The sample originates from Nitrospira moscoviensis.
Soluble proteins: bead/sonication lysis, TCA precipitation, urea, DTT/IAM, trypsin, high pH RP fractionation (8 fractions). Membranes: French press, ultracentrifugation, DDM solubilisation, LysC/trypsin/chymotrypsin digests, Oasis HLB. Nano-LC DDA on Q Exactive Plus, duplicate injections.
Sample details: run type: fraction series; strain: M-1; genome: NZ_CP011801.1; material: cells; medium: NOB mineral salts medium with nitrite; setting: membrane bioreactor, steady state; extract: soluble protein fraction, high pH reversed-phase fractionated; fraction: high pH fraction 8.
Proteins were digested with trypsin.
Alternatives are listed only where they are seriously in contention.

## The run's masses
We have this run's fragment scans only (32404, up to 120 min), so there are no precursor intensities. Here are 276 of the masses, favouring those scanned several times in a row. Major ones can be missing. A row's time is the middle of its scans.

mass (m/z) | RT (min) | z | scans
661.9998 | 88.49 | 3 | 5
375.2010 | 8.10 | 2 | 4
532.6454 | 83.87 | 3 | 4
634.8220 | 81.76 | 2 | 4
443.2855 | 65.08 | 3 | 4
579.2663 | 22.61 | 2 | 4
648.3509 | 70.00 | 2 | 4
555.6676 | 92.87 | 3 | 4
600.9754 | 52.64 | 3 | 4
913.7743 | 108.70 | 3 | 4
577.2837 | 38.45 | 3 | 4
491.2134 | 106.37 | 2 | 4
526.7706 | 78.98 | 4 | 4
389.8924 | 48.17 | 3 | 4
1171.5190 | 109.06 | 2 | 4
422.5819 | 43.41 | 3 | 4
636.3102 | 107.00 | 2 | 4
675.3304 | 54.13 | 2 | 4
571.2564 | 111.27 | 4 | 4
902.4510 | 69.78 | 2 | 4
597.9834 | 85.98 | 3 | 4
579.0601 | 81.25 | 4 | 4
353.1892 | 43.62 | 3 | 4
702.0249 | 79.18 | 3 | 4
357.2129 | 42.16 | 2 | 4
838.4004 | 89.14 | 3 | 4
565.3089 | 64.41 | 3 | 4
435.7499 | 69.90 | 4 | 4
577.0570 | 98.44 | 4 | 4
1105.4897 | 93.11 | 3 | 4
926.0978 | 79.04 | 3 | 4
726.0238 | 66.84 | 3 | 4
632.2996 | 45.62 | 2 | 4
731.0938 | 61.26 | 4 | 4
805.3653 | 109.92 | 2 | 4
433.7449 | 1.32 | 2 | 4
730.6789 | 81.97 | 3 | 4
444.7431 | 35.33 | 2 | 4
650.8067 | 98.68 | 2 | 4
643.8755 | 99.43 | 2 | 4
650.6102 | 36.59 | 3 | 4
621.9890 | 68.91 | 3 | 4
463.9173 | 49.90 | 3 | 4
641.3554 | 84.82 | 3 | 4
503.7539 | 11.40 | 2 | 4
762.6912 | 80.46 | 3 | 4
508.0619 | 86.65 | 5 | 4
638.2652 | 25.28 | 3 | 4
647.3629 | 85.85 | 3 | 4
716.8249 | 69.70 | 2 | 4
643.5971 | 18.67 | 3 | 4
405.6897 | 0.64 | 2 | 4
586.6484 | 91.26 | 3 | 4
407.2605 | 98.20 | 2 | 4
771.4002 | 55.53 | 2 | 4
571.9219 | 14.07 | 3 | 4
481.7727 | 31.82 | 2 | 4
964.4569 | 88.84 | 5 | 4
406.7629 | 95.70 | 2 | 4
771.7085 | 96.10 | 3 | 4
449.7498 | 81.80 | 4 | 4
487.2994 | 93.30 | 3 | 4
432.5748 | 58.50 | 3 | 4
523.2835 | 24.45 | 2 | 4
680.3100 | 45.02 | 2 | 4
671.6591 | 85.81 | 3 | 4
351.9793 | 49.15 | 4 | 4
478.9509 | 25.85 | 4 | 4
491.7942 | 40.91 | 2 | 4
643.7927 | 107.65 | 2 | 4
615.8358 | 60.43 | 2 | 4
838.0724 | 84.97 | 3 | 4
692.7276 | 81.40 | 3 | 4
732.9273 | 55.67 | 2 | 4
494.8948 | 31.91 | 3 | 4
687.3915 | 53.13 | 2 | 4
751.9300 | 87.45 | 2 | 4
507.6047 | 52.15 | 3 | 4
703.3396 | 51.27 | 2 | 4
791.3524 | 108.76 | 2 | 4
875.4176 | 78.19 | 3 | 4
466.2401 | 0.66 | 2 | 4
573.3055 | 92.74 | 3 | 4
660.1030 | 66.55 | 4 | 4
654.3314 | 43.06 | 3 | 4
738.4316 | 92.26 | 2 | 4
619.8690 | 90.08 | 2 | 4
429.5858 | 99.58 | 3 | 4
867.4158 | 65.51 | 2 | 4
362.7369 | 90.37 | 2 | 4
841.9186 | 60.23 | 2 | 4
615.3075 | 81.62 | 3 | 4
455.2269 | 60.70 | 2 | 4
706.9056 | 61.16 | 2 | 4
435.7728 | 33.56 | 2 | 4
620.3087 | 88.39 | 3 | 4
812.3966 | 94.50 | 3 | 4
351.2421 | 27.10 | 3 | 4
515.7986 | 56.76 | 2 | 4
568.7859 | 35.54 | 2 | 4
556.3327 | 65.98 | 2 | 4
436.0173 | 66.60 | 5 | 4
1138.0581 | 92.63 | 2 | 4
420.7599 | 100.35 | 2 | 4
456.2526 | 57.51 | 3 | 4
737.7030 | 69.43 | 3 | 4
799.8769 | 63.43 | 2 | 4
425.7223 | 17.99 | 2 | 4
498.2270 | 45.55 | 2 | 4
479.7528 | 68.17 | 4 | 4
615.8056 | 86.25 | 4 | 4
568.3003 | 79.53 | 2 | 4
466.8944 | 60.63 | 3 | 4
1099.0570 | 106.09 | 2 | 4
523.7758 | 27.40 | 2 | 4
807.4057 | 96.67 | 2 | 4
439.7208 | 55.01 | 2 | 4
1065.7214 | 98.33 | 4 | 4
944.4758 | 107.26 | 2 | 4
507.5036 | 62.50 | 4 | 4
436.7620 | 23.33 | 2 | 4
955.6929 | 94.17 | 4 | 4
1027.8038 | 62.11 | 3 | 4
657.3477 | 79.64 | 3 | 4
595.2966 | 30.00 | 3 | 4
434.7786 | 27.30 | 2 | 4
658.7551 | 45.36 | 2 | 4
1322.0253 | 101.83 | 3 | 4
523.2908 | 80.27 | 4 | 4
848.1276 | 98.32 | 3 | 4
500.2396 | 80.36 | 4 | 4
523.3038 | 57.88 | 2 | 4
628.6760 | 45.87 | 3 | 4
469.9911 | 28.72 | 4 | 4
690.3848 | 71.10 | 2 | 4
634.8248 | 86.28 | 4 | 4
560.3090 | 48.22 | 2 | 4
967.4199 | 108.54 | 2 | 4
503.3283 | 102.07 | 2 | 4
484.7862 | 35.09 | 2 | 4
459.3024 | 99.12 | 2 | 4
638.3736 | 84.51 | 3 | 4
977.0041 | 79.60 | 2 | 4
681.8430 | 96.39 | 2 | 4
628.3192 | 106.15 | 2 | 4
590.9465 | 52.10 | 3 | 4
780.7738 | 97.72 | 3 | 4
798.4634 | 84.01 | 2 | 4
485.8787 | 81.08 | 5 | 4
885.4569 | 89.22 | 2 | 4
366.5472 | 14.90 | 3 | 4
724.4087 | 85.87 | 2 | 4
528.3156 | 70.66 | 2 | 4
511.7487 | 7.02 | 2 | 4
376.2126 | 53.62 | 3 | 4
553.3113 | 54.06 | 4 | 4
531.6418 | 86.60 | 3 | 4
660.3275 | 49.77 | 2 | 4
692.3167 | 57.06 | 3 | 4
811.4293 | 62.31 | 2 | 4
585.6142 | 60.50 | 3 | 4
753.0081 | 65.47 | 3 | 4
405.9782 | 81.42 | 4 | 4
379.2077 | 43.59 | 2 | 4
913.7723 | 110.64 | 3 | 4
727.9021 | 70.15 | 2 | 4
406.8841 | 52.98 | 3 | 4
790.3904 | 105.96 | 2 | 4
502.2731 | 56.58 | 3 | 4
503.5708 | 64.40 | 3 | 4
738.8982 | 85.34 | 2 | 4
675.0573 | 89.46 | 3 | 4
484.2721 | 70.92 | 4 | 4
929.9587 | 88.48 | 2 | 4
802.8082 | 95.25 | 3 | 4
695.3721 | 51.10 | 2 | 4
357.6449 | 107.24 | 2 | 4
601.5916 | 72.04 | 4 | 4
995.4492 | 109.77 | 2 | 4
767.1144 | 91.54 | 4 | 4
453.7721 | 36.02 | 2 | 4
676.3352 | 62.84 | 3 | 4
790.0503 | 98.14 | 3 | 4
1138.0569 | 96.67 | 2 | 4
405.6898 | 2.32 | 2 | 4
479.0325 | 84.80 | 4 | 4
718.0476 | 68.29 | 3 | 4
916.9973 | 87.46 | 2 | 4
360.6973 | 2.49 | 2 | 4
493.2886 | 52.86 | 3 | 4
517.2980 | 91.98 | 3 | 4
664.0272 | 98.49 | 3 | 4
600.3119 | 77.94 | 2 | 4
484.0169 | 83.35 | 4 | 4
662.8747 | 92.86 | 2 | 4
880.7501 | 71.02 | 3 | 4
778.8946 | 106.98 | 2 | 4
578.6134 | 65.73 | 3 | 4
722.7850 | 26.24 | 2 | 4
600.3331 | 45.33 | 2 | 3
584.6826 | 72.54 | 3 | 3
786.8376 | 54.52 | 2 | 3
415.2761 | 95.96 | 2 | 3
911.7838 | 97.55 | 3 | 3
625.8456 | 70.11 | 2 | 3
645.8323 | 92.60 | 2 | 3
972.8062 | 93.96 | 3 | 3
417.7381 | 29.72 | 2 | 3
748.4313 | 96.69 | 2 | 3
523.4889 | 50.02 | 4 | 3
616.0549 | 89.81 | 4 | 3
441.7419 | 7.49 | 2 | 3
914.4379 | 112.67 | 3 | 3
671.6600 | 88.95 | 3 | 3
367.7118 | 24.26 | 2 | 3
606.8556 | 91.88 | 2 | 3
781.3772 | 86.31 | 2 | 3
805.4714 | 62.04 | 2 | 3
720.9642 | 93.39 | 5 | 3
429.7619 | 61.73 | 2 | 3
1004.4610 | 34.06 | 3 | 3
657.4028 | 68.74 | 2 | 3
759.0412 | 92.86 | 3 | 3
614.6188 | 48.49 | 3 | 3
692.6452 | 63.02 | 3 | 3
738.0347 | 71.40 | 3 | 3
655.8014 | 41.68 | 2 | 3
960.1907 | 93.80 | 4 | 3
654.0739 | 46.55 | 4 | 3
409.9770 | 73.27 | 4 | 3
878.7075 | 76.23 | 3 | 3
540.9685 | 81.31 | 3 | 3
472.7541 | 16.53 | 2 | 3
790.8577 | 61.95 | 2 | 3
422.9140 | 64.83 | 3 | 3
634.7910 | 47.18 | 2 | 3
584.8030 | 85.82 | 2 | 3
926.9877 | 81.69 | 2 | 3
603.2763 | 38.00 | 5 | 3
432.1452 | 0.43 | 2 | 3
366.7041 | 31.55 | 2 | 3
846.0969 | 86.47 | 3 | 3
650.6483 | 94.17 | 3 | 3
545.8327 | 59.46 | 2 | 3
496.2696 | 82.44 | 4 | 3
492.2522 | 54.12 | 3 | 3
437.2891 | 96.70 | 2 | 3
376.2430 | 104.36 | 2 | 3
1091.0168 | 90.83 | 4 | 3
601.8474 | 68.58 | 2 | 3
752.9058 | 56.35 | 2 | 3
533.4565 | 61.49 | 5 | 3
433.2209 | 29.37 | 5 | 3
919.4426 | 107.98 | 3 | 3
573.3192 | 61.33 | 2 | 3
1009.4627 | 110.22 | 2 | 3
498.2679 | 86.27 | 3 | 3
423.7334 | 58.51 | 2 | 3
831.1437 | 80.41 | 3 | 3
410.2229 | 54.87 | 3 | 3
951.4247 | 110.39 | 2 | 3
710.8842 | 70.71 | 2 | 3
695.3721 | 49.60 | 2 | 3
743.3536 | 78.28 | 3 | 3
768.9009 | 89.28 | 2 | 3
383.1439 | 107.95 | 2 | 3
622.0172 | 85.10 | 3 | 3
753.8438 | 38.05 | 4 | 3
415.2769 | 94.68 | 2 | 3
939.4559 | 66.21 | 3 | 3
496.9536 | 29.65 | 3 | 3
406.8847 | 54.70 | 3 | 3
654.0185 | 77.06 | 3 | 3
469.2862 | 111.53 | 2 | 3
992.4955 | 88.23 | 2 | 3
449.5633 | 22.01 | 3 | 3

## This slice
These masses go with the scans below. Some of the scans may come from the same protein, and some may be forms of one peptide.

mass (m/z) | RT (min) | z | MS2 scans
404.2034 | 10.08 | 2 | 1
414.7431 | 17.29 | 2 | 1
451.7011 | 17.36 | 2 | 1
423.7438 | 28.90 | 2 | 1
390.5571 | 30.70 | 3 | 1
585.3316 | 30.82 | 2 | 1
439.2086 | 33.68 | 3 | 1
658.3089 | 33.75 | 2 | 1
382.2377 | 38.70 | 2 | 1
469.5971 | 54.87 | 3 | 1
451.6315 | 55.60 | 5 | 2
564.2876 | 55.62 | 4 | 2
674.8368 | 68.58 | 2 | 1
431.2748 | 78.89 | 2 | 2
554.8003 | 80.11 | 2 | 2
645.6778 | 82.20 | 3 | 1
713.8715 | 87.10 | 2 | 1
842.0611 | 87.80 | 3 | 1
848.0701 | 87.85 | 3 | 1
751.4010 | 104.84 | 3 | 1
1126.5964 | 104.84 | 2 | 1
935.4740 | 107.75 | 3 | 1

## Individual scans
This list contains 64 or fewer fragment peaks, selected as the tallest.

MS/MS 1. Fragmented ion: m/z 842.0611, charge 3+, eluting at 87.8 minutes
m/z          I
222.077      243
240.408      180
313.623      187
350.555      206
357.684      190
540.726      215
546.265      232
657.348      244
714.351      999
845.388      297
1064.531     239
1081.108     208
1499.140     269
Marked peaks: 714.351: y(8), 845.388: y(9), 657.348: b(7), 546.265: y(6), 357.684: y(8) 2+
Potential peptides: {"INSAASLLSWDQETYMPAGGGEAR": 0.60}

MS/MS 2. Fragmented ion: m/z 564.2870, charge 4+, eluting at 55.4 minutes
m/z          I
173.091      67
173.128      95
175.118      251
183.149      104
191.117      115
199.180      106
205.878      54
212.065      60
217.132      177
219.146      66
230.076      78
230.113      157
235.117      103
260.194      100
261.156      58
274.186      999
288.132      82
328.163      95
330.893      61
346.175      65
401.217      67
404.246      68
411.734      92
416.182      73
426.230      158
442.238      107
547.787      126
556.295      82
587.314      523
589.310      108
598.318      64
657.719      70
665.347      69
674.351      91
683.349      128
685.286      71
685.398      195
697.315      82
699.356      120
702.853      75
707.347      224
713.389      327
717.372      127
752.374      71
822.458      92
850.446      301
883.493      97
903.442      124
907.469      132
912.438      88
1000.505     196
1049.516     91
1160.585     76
Marked peaks: 274.186: y(2), 587.314: y(5), 713.389: b(7), 850.446: b(8), 175.118: y(1), 707.347: y(6)-NH3, 685.398: a(7), 683.349: b(13)-H2O 2+, 547.787: b(10) 2+, 589.310: b(11)-H2O 2+, 442.238: b(4), 235.117: HP internal, 328.163: PFT-H2O internal, 822.458: a(8), 702.853: y(12) 2+, 346.175: PFT internal, 598.318: b(11) 2+
Potential peptides: {"GRLDLSAHPFTTSFHPTDVR": 0.90}

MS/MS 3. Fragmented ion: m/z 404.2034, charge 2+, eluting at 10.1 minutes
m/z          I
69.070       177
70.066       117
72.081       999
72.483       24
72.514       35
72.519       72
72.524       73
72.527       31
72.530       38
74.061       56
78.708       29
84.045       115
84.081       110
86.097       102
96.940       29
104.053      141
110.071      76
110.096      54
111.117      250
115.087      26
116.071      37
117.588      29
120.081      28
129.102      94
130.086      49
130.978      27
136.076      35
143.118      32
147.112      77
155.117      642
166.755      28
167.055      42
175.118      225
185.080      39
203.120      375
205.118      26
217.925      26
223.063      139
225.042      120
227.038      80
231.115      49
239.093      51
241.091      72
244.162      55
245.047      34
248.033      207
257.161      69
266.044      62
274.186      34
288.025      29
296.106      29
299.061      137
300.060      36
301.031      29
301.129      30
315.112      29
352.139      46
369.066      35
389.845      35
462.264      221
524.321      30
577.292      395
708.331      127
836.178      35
Marked peaks: 72.081: imm. V, 577.292: y(5), 203.120: a(2), 175.118: y(1), 462.264: y(4), 104.053: imm. M, 708.331: y(6), 257.161: y(2)-NH3, 74.061: imm. T, 231.115: b(2), 274.186: y(2)
Potential peptides: {"VMDSTVR": 0.99}

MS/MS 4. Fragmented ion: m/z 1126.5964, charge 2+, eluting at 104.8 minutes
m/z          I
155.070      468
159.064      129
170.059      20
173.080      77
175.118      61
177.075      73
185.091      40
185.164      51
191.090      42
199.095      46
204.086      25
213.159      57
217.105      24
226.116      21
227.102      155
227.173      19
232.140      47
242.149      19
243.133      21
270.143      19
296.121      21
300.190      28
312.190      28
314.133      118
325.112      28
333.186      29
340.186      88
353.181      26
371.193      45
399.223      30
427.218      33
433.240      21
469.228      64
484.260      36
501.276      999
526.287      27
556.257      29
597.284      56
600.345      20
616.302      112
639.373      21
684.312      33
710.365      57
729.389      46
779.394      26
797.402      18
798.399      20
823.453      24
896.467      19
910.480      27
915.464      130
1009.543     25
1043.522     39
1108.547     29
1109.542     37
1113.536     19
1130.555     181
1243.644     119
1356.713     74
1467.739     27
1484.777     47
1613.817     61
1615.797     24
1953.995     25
Marked peaks: 501.276: y(5), 1130.555: y(10), 227.102: PE internal, 915.464: y(8), 1243.644: y(11), 314.133: SPE internal, 616.302: y(6), 340.186: PEI internal, 1356.713: y(12), 469.228: PEIE internal, 175.118: y(1), 1613.817: y(14), 710.365: PEIEQL internal, 213.159: b(2), 597.284: PEIEQ internal, 185.164: a(2), 232.140: y(2), 1484.777: y(13), 729.389: y(7), 371.193: IEQ internal, 185.091: SP internal, 1043.522: y(9), 427.218: SPEI internal, 333.186: y(3), 300.190: b(3), 1467.739: y(13)-NH3, 526.287: b(5), 353.181: IEQ-H2O internal, 1009.543: b(9), 639.373: b(6), 296.121: SPE-H2O internal, 243.133: EI internal, 896.467: b(8), 270.143: PAT internal, 1113.536: y(10)-NH3, 227.173: LL internal, 242.149: QL internal
Potential peptides: {"LVSPEIEQLLSQWIDPATGR": 0.99}

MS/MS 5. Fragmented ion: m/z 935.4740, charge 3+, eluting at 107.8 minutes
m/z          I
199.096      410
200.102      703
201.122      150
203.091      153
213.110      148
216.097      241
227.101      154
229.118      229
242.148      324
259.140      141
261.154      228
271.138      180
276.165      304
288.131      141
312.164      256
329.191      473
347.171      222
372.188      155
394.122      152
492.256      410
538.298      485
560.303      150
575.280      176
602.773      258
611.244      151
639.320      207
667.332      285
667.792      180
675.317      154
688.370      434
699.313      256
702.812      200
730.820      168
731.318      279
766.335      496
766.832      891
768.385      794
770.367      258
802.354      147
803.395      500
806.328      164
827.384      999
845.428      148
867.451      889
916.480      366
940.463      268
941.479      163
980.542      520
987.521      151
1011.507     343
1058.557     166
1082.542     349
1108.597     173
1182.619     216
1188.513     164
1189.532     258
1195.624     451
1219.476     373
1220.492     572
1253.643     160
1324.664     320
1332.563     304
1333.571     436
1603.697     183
Marked peaks: 867.451: y(7), 768.385: y(6), 200.102: b(2), 980.542: y(8), 538.298: y(4), 1195.624: y(10), 688.370: b(6), 1324.664: y(11), 276.165: y(2), 667.332: y(5), 347.171: b(3), 575.280: b(5), 1108.597: y(9), 394.122: YDD internal, 259.140: y(2)-NH3
Potential peptides: {"AQFLDLLTAYDDIESQLVTEYVTR via the M+1 peak": 0.99}

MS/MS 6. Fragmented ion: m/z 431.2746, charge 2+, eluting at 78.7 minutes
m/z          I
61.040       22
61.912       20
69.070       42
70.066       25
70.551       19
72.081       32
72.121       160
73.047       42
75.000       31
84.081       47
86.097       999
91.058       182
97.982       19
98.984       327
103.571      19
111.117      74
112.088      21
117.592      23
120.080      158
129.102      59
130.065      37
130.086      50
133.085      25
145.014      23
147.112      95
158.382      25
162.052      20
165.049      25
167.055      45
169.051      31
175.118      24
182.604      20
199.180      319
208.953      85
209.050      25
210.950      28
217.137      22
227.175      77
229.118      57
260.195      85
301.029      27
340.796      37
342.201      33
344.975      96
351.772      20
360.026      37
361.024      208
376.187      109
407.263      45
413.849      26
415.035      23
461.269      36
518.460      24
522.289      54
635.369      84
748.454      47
Marked peaks: 86.097: imm. L/I, 199.180: a(2), 120.080: imm. F, 376.187: IDF internal, 147.112: y(1), 260.195: y(2), 635.369: y(5), 227.175: b(2), 129.102: y(1)-H2O, 229.118: ID internal, 522.289: y(4), 130.086: y(1)-NH3, 84.081: imm. K-NH3, 748.454: y(6), 407.263: y(3), 342.201: LID internal
Potential peptides: {"LLIDFLK": 0.99}

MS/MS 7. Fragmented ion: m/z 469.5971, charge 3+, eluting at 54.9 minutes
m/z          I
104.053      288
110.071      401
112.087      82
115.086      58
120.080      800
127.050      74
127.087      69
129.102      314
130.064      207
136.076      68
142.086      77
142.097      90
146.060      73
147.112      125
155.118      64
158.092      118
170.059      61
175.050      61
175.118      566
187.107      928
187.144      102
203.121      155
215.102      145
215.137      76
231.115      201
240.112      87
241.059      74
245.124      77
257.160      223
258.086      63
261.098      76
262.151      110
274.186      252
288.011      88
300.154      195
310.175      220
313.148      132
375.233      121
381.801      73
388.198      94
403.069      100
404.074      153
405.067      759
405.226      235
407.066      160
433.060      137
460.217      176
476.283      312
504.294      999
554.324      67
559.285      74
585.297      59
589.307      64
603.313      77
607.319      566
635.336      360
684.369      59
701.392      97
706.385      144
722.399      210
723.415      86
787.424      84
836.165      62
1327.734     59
Marked peaks: 120.080: imm. F, 175.118: y(1), 607.319: y(5), 476.283: y(4), 104.053: imm. M, 460.217: PSQF internal, 706.385: y(6), 313.148: PSQ internal, 375.233: y(3), 158.092: y(1)-NH3, 262.151: y(2), 701.392: b(6), 112.087: imm. R-NH3, 245.124: y(2)-NH3, 559.285: PSQFV internal, 554.324: b(5), 589.307: y(5)-H2O, 684.369: b(6)-NH3
Potential peptides: {"KLPSQFVMTLSR": 0.99}

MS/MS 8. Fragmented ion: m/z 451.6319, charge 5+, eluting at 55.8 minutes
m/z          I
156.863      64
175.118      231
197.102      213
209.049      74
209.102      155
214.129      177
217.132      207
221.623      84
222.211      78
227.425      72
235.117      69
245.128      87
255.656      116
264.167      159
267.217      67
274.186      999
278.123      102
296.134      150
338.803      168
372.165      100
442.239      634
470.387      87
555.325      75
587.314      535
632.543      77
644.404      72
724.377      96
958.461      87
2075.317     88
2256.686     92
Same neutral mass as scan 2, in a different charge state and at about the same time. Shared peaks include that scan's b(4), y(1), y(2) and y(5).
Marked peaks: 274.186: y(2), 442.239: b(4), 587.314: y(5), 175.118: y(1), 197.102: b(2)-NH3, 217.132: PF-CO internal, 214.129: b(2), 209.102: AH internal, 296.134: SAH internal, 278.123: SAH-H2O internal, 372.165: SFH internal, 724.377: y(6), 958.461: y(8), 245.128: PF internal, 221.623: b(4) 2+, 555.325: b(5), 235.117: HP internal
Potential peptides: {"GRLDLSAHPFTTSFHPTDVR": 0.90}

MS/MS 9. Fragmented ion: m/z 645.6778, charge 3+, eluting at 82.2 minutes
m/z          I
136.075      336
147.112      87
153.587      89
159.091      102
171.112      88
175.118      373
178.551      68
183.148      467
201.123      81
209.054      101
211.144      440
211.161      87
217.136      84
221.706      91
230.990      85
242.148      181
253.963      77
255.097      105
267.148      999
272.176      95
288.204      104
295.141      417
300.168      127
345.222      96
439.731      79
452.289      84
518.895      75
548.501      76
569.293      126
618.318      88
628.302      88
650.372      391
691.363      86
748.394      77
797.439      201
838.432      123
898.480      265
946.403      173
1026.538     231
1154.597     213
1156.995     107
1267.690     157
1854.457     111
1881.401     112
Marked peaks: 267.148: a(2), 183.148: PI-CO internal, 211.144: PI internal, 295.141: b(2), 650.372: y(5), 175.118: y(1), 136.075: imm. Y, 898.480: y(7), 1026.538: y(8), 1154.597: y(9), 797.439: y(6), 242.148: LQ internal, 1267.690: y(10), 569.293: y(9)-NH3 2+, 288.204: y(2)
Potential peptides: {"FFYPILQQTFPHQLR": 0.99}

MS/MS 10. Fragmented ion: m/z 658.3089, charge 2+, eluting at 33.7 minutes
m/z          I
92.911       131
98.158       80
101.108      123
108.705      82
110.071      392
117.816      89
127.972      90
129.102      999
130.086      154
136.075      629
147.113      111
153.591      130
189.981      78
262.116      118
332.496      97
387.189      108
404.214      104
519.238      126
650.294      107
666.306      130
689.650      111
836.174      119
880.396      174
Marked peaks: 129.102: y(1)-H2O, 136.075: imm. Y, 880.396: y(7), 130.086: y(1)-NH3, 666.306: y(5), 519.238: y(4), 101.108: imm. K, 147.113: y(1), 387.189: y(3)-NH3, 404.214: y(3)
Potential peptides: {"GSYKDVFDQEK": 0.99}

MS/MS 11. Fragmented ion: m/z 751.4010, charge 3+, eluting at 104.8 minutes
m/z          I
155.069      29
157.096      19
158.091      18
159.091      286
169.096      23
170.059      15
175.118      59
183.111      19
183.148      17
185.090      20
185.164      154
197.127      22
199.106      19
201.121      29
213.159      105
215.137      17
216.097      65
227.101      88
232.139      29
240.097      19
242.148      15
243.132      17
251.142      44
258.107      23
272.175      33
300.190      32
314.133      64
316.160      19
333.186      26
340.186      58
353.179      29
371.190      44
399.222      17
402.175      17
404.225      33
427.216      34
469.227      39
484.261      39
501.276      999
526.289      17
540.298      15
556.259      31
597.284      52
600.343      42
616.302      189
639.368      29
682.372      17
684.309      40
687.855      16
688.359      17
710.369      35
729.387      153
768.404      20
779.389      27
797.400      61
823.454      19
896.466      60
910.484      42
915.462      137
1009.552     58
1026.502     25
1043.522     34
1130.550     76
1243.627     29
Same neutral mass as scan 4, at another charge and at about the same time. The peaks in common include scan 4's y(3), y(5), y(6), y(7), y(8), y(9), y(10) and y(11).
Marked peaks: 501.276: y(5), 159.091: imm. W, 616.302: y(6), 185.164: a(2), 729.387: y(7), 915.462: y(8), 213.159: b(2), 227.101: PE internal, 1130.550: y(10), 216.097: SQ internal, 314.133: SPE internal, 896.466: b(8), 175.118: y(1), 1009.552: b(9), 340.186: PEI internal, 597.284: PEIEQ internal, 251.142: y(5) 2+, 371.190: IEQ internal, 469.227: PEIE internal, 710.369: PEIEQL internal, 1043.522: y(9), 427.216: SPEI internal, 404.225: y(4), 300.190: b(3), 639.368: b(6), 232.139: y(2), 201.121: LS internal, 1243.627: y(11), 353.179: IEQ-H2O internal, 333.186: y(3), 1026.502: y(9)-NH3, 169.096: PA internal, 258.107: EQ internal, 185.090: SP internal, 768.404: b(7), 240.097: EQ-H2O internal, 157.096: SP-CO internal, 183.111: LS-H2O internal, 199.106: PE-CO internal, 316.160: y(3)-NH3, 158.091: y(1)-NH3, 243.132: EI internal, 215.137: EI-CO internal, 526.289: b(5), 402.175: SQW internal, 242.148: QL internal
Potential peptides: {"LVSPEIEQLLSQWIDPATGR": 0.99}

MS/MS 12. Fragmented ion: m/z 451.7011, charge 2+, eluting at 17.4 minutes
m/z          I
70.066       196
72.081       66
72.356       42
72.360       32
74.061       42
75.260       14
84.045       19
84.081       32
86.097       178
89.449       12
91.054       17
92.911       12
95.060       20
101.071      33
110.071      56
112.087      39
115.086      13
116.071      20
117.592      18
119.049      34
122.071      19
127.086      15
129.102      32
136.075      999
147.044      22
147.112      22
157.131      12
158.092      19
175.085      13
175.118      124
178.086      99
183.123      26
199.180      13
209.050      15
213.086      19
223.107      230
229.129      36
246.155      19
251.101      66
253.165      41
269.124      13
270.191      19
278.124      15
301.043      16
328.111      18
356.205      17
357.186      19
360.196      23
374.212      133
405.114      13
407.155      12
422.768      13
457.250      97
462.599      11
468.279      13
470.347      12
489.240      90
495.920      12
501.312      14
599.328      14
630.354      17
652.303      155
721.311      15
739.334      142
Marked peaks: 136.075: imm. Y, 223.107: a(2), 652.303: y(5), 739.334: y(6), 374.212: y(3), 175.118: y(1), 489.240: y(4), 251.101: b(2), 112.087: imm. R-NH3, 229.129: y(2)-NH3, 101.071: imm. Q, 246.155: y(2), 158.092: y(1)-NH3, 84.045: imm. Q-NH3, 357.186: y(3)-NH3, 356.205: y(3)-H2O, 407.155: YDQ internal
Potential peptides: {"YSYDQAR": 0.99}

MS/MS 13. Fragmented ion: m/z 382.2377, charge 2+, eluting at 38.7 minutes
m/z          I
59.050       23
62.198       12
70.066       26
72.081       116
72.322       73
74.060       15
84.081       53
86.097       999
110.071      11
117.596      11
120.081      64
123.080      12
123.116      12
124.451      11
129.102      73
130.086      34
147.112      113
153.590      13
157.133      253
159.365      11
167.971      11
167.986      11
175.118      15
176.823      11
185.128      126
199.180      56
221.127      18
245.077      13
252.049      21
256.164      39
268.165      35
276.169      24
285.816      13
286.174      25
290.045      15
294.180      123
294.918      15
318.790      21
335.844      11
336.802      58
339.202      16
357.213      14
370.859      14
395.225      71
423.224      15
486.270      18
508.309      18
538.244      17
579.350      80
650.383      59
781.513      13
Marked peaks: 86.097: imm. L/I, 157.133: a(2), 185.128: b(2), 294.180: y(2), 147.112: y(1), 579.350: y(5), 129.102: y(1)-H2O, 395.225: y(3), 120.081: imm. F, 650.383: y(6), 84.081: imm. K-NH3, 256.164: b(3), 268.165: ALT-H2O internal, 130.086: y(1)-NH3, 286.174: ALT internal, 276.169: y(2)-H2O, 508.309: y(4), 74.060: imm. T, 357.213: AALT internal
Potential peptides: {"LAALTFK": 0.99}

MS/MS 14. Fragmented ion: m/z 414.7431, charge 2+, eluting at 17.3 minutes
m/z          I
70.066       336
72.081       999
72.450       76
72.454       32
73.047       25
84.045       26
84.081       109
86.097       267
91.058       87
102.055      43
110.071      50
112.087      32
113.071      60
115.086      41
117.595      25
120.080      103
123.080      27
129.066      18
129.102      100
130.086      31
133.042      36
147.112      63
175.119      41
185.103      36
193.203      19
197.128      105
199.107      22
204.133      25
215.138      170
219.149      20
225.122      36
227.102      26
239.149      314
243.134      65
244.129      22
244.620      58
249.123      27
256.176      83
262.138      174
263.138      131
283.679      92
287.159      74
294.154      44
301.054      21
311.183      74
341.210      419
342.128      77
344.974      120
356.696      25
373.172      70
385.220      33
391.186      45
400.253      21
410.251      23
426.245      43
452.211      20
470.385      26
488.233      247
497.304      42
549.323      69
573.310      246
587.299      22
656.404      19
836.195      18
Marked peaks: nothing assigned
Potential peptides: no confident match

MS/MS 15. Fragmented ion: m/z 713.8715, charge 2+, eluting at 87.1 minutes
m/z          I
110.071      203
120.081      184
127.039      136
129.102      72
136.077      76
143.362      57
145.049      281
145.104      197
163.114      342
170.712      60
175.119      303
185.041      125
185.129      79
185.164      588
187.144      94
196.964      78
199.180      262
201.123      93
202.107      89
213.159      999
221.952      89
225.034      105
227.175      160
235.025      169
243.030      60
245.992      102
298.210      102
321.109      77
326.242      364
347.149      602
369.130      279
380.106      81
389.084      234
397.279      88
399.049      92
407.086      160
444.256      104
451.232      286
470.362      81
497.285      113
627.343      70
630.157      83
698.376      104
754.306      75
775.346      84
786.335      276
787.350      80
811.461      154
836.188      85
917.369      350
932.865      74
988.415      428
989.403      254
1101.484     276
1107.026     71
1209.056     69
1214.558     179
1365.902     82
Marked peaks: 213.159: b(2), 185.164: a(2), 988.415: y(8), 326.242: b(3), 917.369: y(7), 175.119: y(1), 451.232: y(3), 786.335: y(6), 1101.484: y(9), 120.081: imm. F, 1214.558: y(10), 298.210: LIA internal, 397.279: VLIA internal, 136.077: imm. Y
Potential peptides: {"LVLIAMGYDFER": 0.99}
Another precursor seems to contribute: ERVELAIISLAAVSEDTAPR (3+, m/z 714.06): 444.256: y(4), 627.343: b(5), 698.376: b(6), 811.461: b(7)

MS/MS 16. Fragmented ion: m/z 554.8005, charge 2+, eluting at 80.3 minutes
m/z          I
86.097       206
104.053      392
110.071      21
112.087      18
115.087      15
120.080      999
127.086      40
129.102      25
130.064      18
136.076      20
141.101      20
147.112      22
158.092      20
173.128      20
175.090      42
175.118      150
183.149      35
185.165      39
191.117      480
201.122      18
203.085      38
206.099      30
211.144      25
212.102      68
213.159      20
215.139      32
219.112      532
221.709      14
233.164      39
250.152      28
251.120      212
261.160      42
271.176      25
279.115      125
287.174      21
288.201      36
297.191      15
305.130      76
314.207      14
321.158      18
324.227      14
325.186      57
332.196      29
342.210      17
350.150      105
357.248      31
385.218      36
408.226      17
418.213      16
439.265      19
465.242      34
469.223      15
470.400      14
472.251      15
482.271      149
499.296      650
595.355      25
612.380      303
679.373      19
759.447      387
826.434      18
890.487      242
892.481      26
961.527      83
Marked peaks: 120.080: imm. F, 499.296: y(4), 219.112: b(2), 191.117: a(2), 104.053: imm. M, 759.447: y(6), 612.380: y(5), 890.487: y(7), 251.120: MF-CO internal, 86.097: imm. L/I, 175.118: y(1), 482.271: y(4)-NH3, 279.115: MF internal, 350.150: b(3), 961.527: y(8), 212.102: PN internal, 325.186: LPN internal, 261.160: FL internal, 175.090: AM-CO internal, 233.164: FL-CO internal, 203.085: AM internal, 288.201: y(2), 385.218: y(3)-NH3, 183.149: LP-CO internal, 250.152: y(4) 2+, 271.176: y(2)-NH3, 211.144: LP internal, 595.355: y(5)-NH3, 158.092: y(1)-NH3, 112.087: imm. R-NH3, 472.251: FLPN internal
Potential peptides: {"FAMFLPNLR": 0.99}

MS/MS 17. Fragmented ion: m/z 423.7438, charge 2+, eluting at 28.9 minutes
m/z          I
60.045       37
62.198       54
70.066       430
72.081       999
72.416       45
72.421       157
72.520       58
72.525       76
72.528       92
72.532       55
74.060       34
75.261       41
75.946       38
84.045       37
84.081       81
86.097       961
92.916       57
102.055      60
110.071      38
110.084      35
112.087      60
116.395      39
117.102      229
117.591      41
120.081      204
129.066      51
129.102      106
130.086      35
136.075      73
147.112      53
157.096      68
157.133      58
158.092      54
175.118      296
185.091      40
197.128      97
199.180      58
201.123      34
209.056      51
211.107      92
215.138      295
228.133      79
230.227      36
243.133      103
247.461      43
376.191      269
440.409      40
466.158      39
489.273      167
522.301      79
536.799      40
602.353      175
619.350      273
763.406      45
Marked peaks: 72.081: imm. V, 86.097: imm. L/I, 70.066: imm. P, 175.118: y(1), 619.350: y(5), 120.081: imm. F, 211.107: b(2)-NH3, 228.133: b(2), 522.301: y(4), 157.096: PS-CO internal, 112.087: imm. R-NH3, 158.092: y(1)-NH3, 185.091: PS internal, 84.045: imm. Q-NH3, 60.045: imm. S
Potential peptides: {"VQPSFIR": 0.70}

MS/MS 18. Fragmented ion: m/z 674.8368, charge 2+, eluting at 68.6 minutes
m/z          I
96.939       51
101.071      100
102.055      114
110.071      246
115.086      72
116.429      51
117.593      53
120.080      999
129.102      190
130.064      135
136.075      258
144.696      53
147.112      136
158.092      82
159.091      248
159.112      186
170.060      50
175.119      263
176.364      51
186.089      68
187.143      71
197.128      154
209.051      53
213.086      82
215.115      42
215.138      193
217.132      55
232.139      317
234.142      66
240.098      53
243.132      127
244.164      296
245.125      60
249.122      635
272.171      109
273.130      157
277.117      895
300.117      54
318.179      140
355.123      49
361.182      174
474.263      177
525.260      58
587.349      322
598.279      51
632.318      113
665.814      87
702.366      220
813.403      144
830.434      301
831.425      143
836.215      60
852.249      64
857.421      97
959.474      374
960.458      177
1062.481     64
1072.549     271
Marked peaks: 120.080: imm. F, 277.117: b(2), 249.122: a(2), 959.474: y(8), 587.349: y(5), 232.139: y(2), 830.434: y(7), 1072.549: y(9), 175.119: y(1), 702.366: y(6), 215.138: EI-CO internal, 474.263: y(4), 361.182: y(3), 813.403: y(7)-NH3, 243.132: EI internal, 102.055: imm. E, 101.071: imm. Q, 158.092: y(1)-NH3, 215.115: y(2)-NH3
Potential peptides: {"FEIEQDLIEGR": 0.99}

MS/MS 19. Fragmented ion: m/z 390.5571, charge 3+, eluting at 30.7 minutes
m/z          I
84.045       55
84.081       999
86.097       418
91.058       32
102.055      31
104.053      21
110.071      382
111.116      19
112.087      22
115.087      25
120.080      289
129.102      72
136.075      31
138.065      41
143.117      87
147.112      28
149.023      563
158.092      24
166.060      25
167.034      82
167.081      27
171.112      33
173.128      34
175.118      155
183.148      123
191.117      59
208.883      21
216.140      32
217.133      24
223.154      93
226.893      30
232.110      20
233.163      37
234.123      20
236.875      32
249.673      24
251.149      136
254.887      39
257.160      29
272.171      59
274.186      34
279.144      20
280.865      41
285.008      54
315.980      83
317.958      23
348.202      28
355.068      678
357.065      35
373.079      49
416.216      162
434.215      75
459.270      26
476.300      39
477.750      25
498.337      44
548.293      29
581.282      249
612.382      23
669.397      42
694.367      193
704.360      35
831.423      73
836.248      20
Marked peaks: 84.081: imm. K-NH3, 86.097: imm. L/I, 110.071: imm. H, 120.080: imm. F, 581.282: y(4), 694.367: y(5), 416.216: y(6) 2+, 175.118: y(1), 434.215: y(3), 831.423: y(6), 476.300: b(4), 274.186: y(2), 257.160: y(2)-NH3, 348.202: PIH internal, 459.270: b(4)-NH3, 158.092: y(1)-NH3, 112.087: imm. R-NH3
Potential peptides: {"KPIHLFC[Carbamidomethyl]VR": 0.99}

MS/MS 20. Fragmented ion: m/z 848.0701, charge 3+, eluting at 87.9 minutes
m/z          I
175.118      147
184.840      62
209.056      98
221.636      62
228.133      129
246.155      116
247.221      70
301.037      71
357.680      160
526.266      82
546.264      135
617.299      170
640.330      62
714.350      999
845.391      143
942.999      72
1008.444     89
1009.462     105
Marked peaks: 714.350: y(8), 617.299: y(7), 357.680: y(8) 2+, 175.118: y(1), 845.391: y(9), 546.264: y(6), 228.133: b(2), 246.155: y(2), 1008.444: y(10), 526.266: b(6)-H2O, 640.330: b(7)-NH3
Potential peptides: {"INSAASLLSW[Oxidation]DQETYMPAGGGEAR via the M+2 peak": 0.85}

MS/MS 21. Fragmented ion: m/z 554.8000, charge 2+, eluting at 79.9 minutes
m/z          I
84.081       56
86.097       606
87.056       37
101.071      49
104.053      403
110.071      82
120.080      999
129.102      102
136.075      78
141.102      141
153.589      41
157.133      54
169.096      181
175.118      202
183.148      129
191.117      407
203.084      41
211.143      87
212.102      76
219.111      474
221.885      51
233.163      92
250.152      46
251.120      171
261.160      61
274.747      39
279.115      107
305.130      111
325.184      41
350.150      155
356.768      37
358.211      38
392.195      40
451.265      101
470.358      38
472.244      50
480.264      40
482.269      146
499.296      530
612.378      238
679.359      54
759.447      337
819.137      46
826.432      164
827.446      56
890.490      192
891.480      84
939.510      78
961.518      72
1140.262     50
Same precursor as scan 16 and at about the same time. Recurring here: scan 16's b(3), y(1), y(4), y(4) 2+, y(5), y(6), y(7) and y(8).
Marked peaks: 120.080: imm. F, 86.097: imm. L/I, 499.296: y(4), 219.111: b(2), 191.117: a(2), 104.053: imm. M, 759.447: y(6), 612.378: y(5), 175.118: y(1), 890.490: y(7), 251.120: MF-CO internal, 350.150: b(3), 482.269: y(4)-NH3, 183.148: LP-CO internal, 279.115: MF internal, 233.163: FL-CO internal, 211.143: LP internal, 212.102: PN internal, 961.518: y(8), 261.160: FL internal, 250.152: y(4) 2+, 203.084: AM internal, 325.184: LPN internal, 392.195: MFL internal, 358.211: FLP internal, 87.056: imm. N
Potential peptides: {"FAMFLPNLR": 0.99}

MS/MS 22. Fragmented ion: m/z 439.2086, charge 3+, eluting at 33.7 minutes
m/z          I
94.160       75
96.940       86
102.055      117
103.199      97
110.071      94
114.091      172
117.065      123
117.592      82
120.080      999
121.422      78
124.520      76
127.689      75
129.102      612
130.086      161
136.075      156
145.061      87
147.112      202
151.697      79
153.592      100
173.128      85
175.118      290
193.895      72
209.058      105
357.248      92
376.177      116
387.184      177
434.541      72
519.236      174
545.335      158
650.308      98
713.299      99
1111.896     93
Marked peaks: 120.080: imm. F, 129.102: y(1)-H2O, 147.112: y(1), 387.184: y(3)-NH3, 519.236: y(4), 130.086: y(1)-NH3, 136.075: imm. Y, 117.065: a(2), 102.055: imm. E, 650.308: b(6), 145.061: b(2)
Potential peptides: {"GSYKDVFDQEK": 0.90}

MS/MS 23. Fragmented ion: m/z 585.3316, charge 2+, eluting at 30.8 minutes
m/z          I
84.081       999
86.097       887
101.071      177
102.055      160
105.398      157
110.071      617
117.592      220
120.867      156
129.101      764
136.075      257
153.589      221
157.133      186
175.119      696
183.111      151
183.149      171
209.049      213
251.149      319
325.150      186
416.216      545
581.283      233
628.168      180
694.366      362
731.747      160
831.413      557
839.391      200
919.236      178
Same neutral mass as scan 19, in a different charge state and at about the same time. Recurring here: that scan's y(1), y(4), y(5) and y(6) 2+.
Marked peaks: 84.081: imm. K-NH3, 86.097: imm. L/I, 175.119: y(1), 110.071: imm. H, 416.216: y(6) 2+, 694.366: y(5), 251.149: IH internal, 581.283: y(4)
Potential peptides: {"KPIHLFC[Carbamidomethyl]VR": 0.99}

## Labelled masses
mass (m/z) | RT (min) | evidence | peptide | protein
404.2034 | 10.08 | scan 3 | VMDSTVR | Metal-dependent carboxypeptidase (A0A0K2G9S9)
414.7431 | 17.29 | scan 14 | unlabelled | -
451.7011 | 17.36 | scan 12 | YSYDQAR | Metal-dependent carboxypeptidase (A0A0K2G9S9)
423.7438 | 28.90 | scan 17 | VQPSFIR (uncertain) | Metal-dependent carboxypeptidase (A0A0K2G9S9), if the peptide is right
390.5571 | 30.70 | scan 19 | KPIHLFC[Carbamidomethyl]VR | Uncharacterized protein (A0A0K2GID2)
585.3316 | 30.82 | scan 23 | KPIHLFC[Carbamidomethyl]VR | Uncharacterized protein (A0A0K2GID2)
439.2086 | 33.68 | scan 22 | GSYKDVFDQEK | Uncharacterized protein (A0A0K2GID2)
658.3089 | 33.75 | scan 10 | GSYKDVFDQEK | Uncharacterized protein (A0A0K2GID2)
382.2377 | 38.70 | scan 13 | LAALTFK | merA
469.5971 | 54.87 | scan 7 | KLPSQFVMTLSR | Metal-dependent carboxypeptidase (A0A0K2G9S9)
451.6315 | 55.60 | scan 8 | GRLDLSAHPFTTSFHPTDVR | Metal-dependent carboxypeptidase (A0A0K2G9S9)
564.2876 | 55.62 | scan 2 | GRLDLSAHPFTTSFHPTDVR | Metal-dependent carboxypeptidase (A0A0K2G9S9)
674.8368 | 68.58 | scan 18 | FEIEQDLIEGR | Metal-dependent carboxypeptidase (A0A0K2G9S9)
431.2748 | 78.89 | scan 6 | LLIDFLK | Uncharacterized protein (A0A0K2GID2)
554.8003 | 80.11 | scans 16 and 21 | FAMFLPNLR | Metal-dependent carboxypeptidase (A0A0K2G9S9)
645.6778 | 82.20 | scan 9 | FFYPILQQTFPHQLR | Metal-dependent carboxypeptidase (A0A0K2G9S9)
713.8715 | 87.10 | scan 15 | LVLIAMGYDFER | Metal-dependent carboxypeptidase (A0A0K2G9S9)
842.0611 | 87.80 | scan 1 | INSAASLLSWDQETYMPAGGGEAR (uncertain) | Metal-dependent carboxypeptidase (A0A0K2G9S9), if the peptide is right
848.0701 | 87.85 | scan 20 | INSAASLLSW[Oxidation]DQETYMPAGGGEAR via the M+2 peak | Metal-dependent carboxypeptidase (A0A0K2G9S9)
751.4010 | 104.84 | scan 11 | LVSPEIEQLLSQWIDPATGR | Metal-dependent carboxypeptidase (A0A0K2G9S9)
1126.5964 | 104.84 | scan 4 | LVSPEIEQLLSQWIDPATGR | Metal-dependent carboxypeptidase (A0A0K2G9S9)
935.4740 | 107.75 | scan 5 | AQFLDLLTAYDDIESQLVTEYVTR via the M+1 peak | Uncharacterized protein (A0A0K2GID2)

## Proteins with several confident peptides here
- Scans 2, 3, 4, 7, 8, 9, 11, 12, 15, 16, 18, 20 and 21: 10 peptides of Metal-dependent carboxypeptidase (NITMOv2_0918, A0A0K2G9S9). These scans cover residues 20-43, 58-77, 106-117, 135-143, 197-203, 211-217, 224-255, 323-337 and 373-383 of its 510 residues. Scans 1 and 17 may belong here too.
- Scans 5, 6, 10, 19, 22 and 23: 4 peptides of Uncharacterized protein (NITMOv2_4347, A0A0K2GID2). These scans cover residues 40-46, 80-88 and 91-125 of its 186 residues.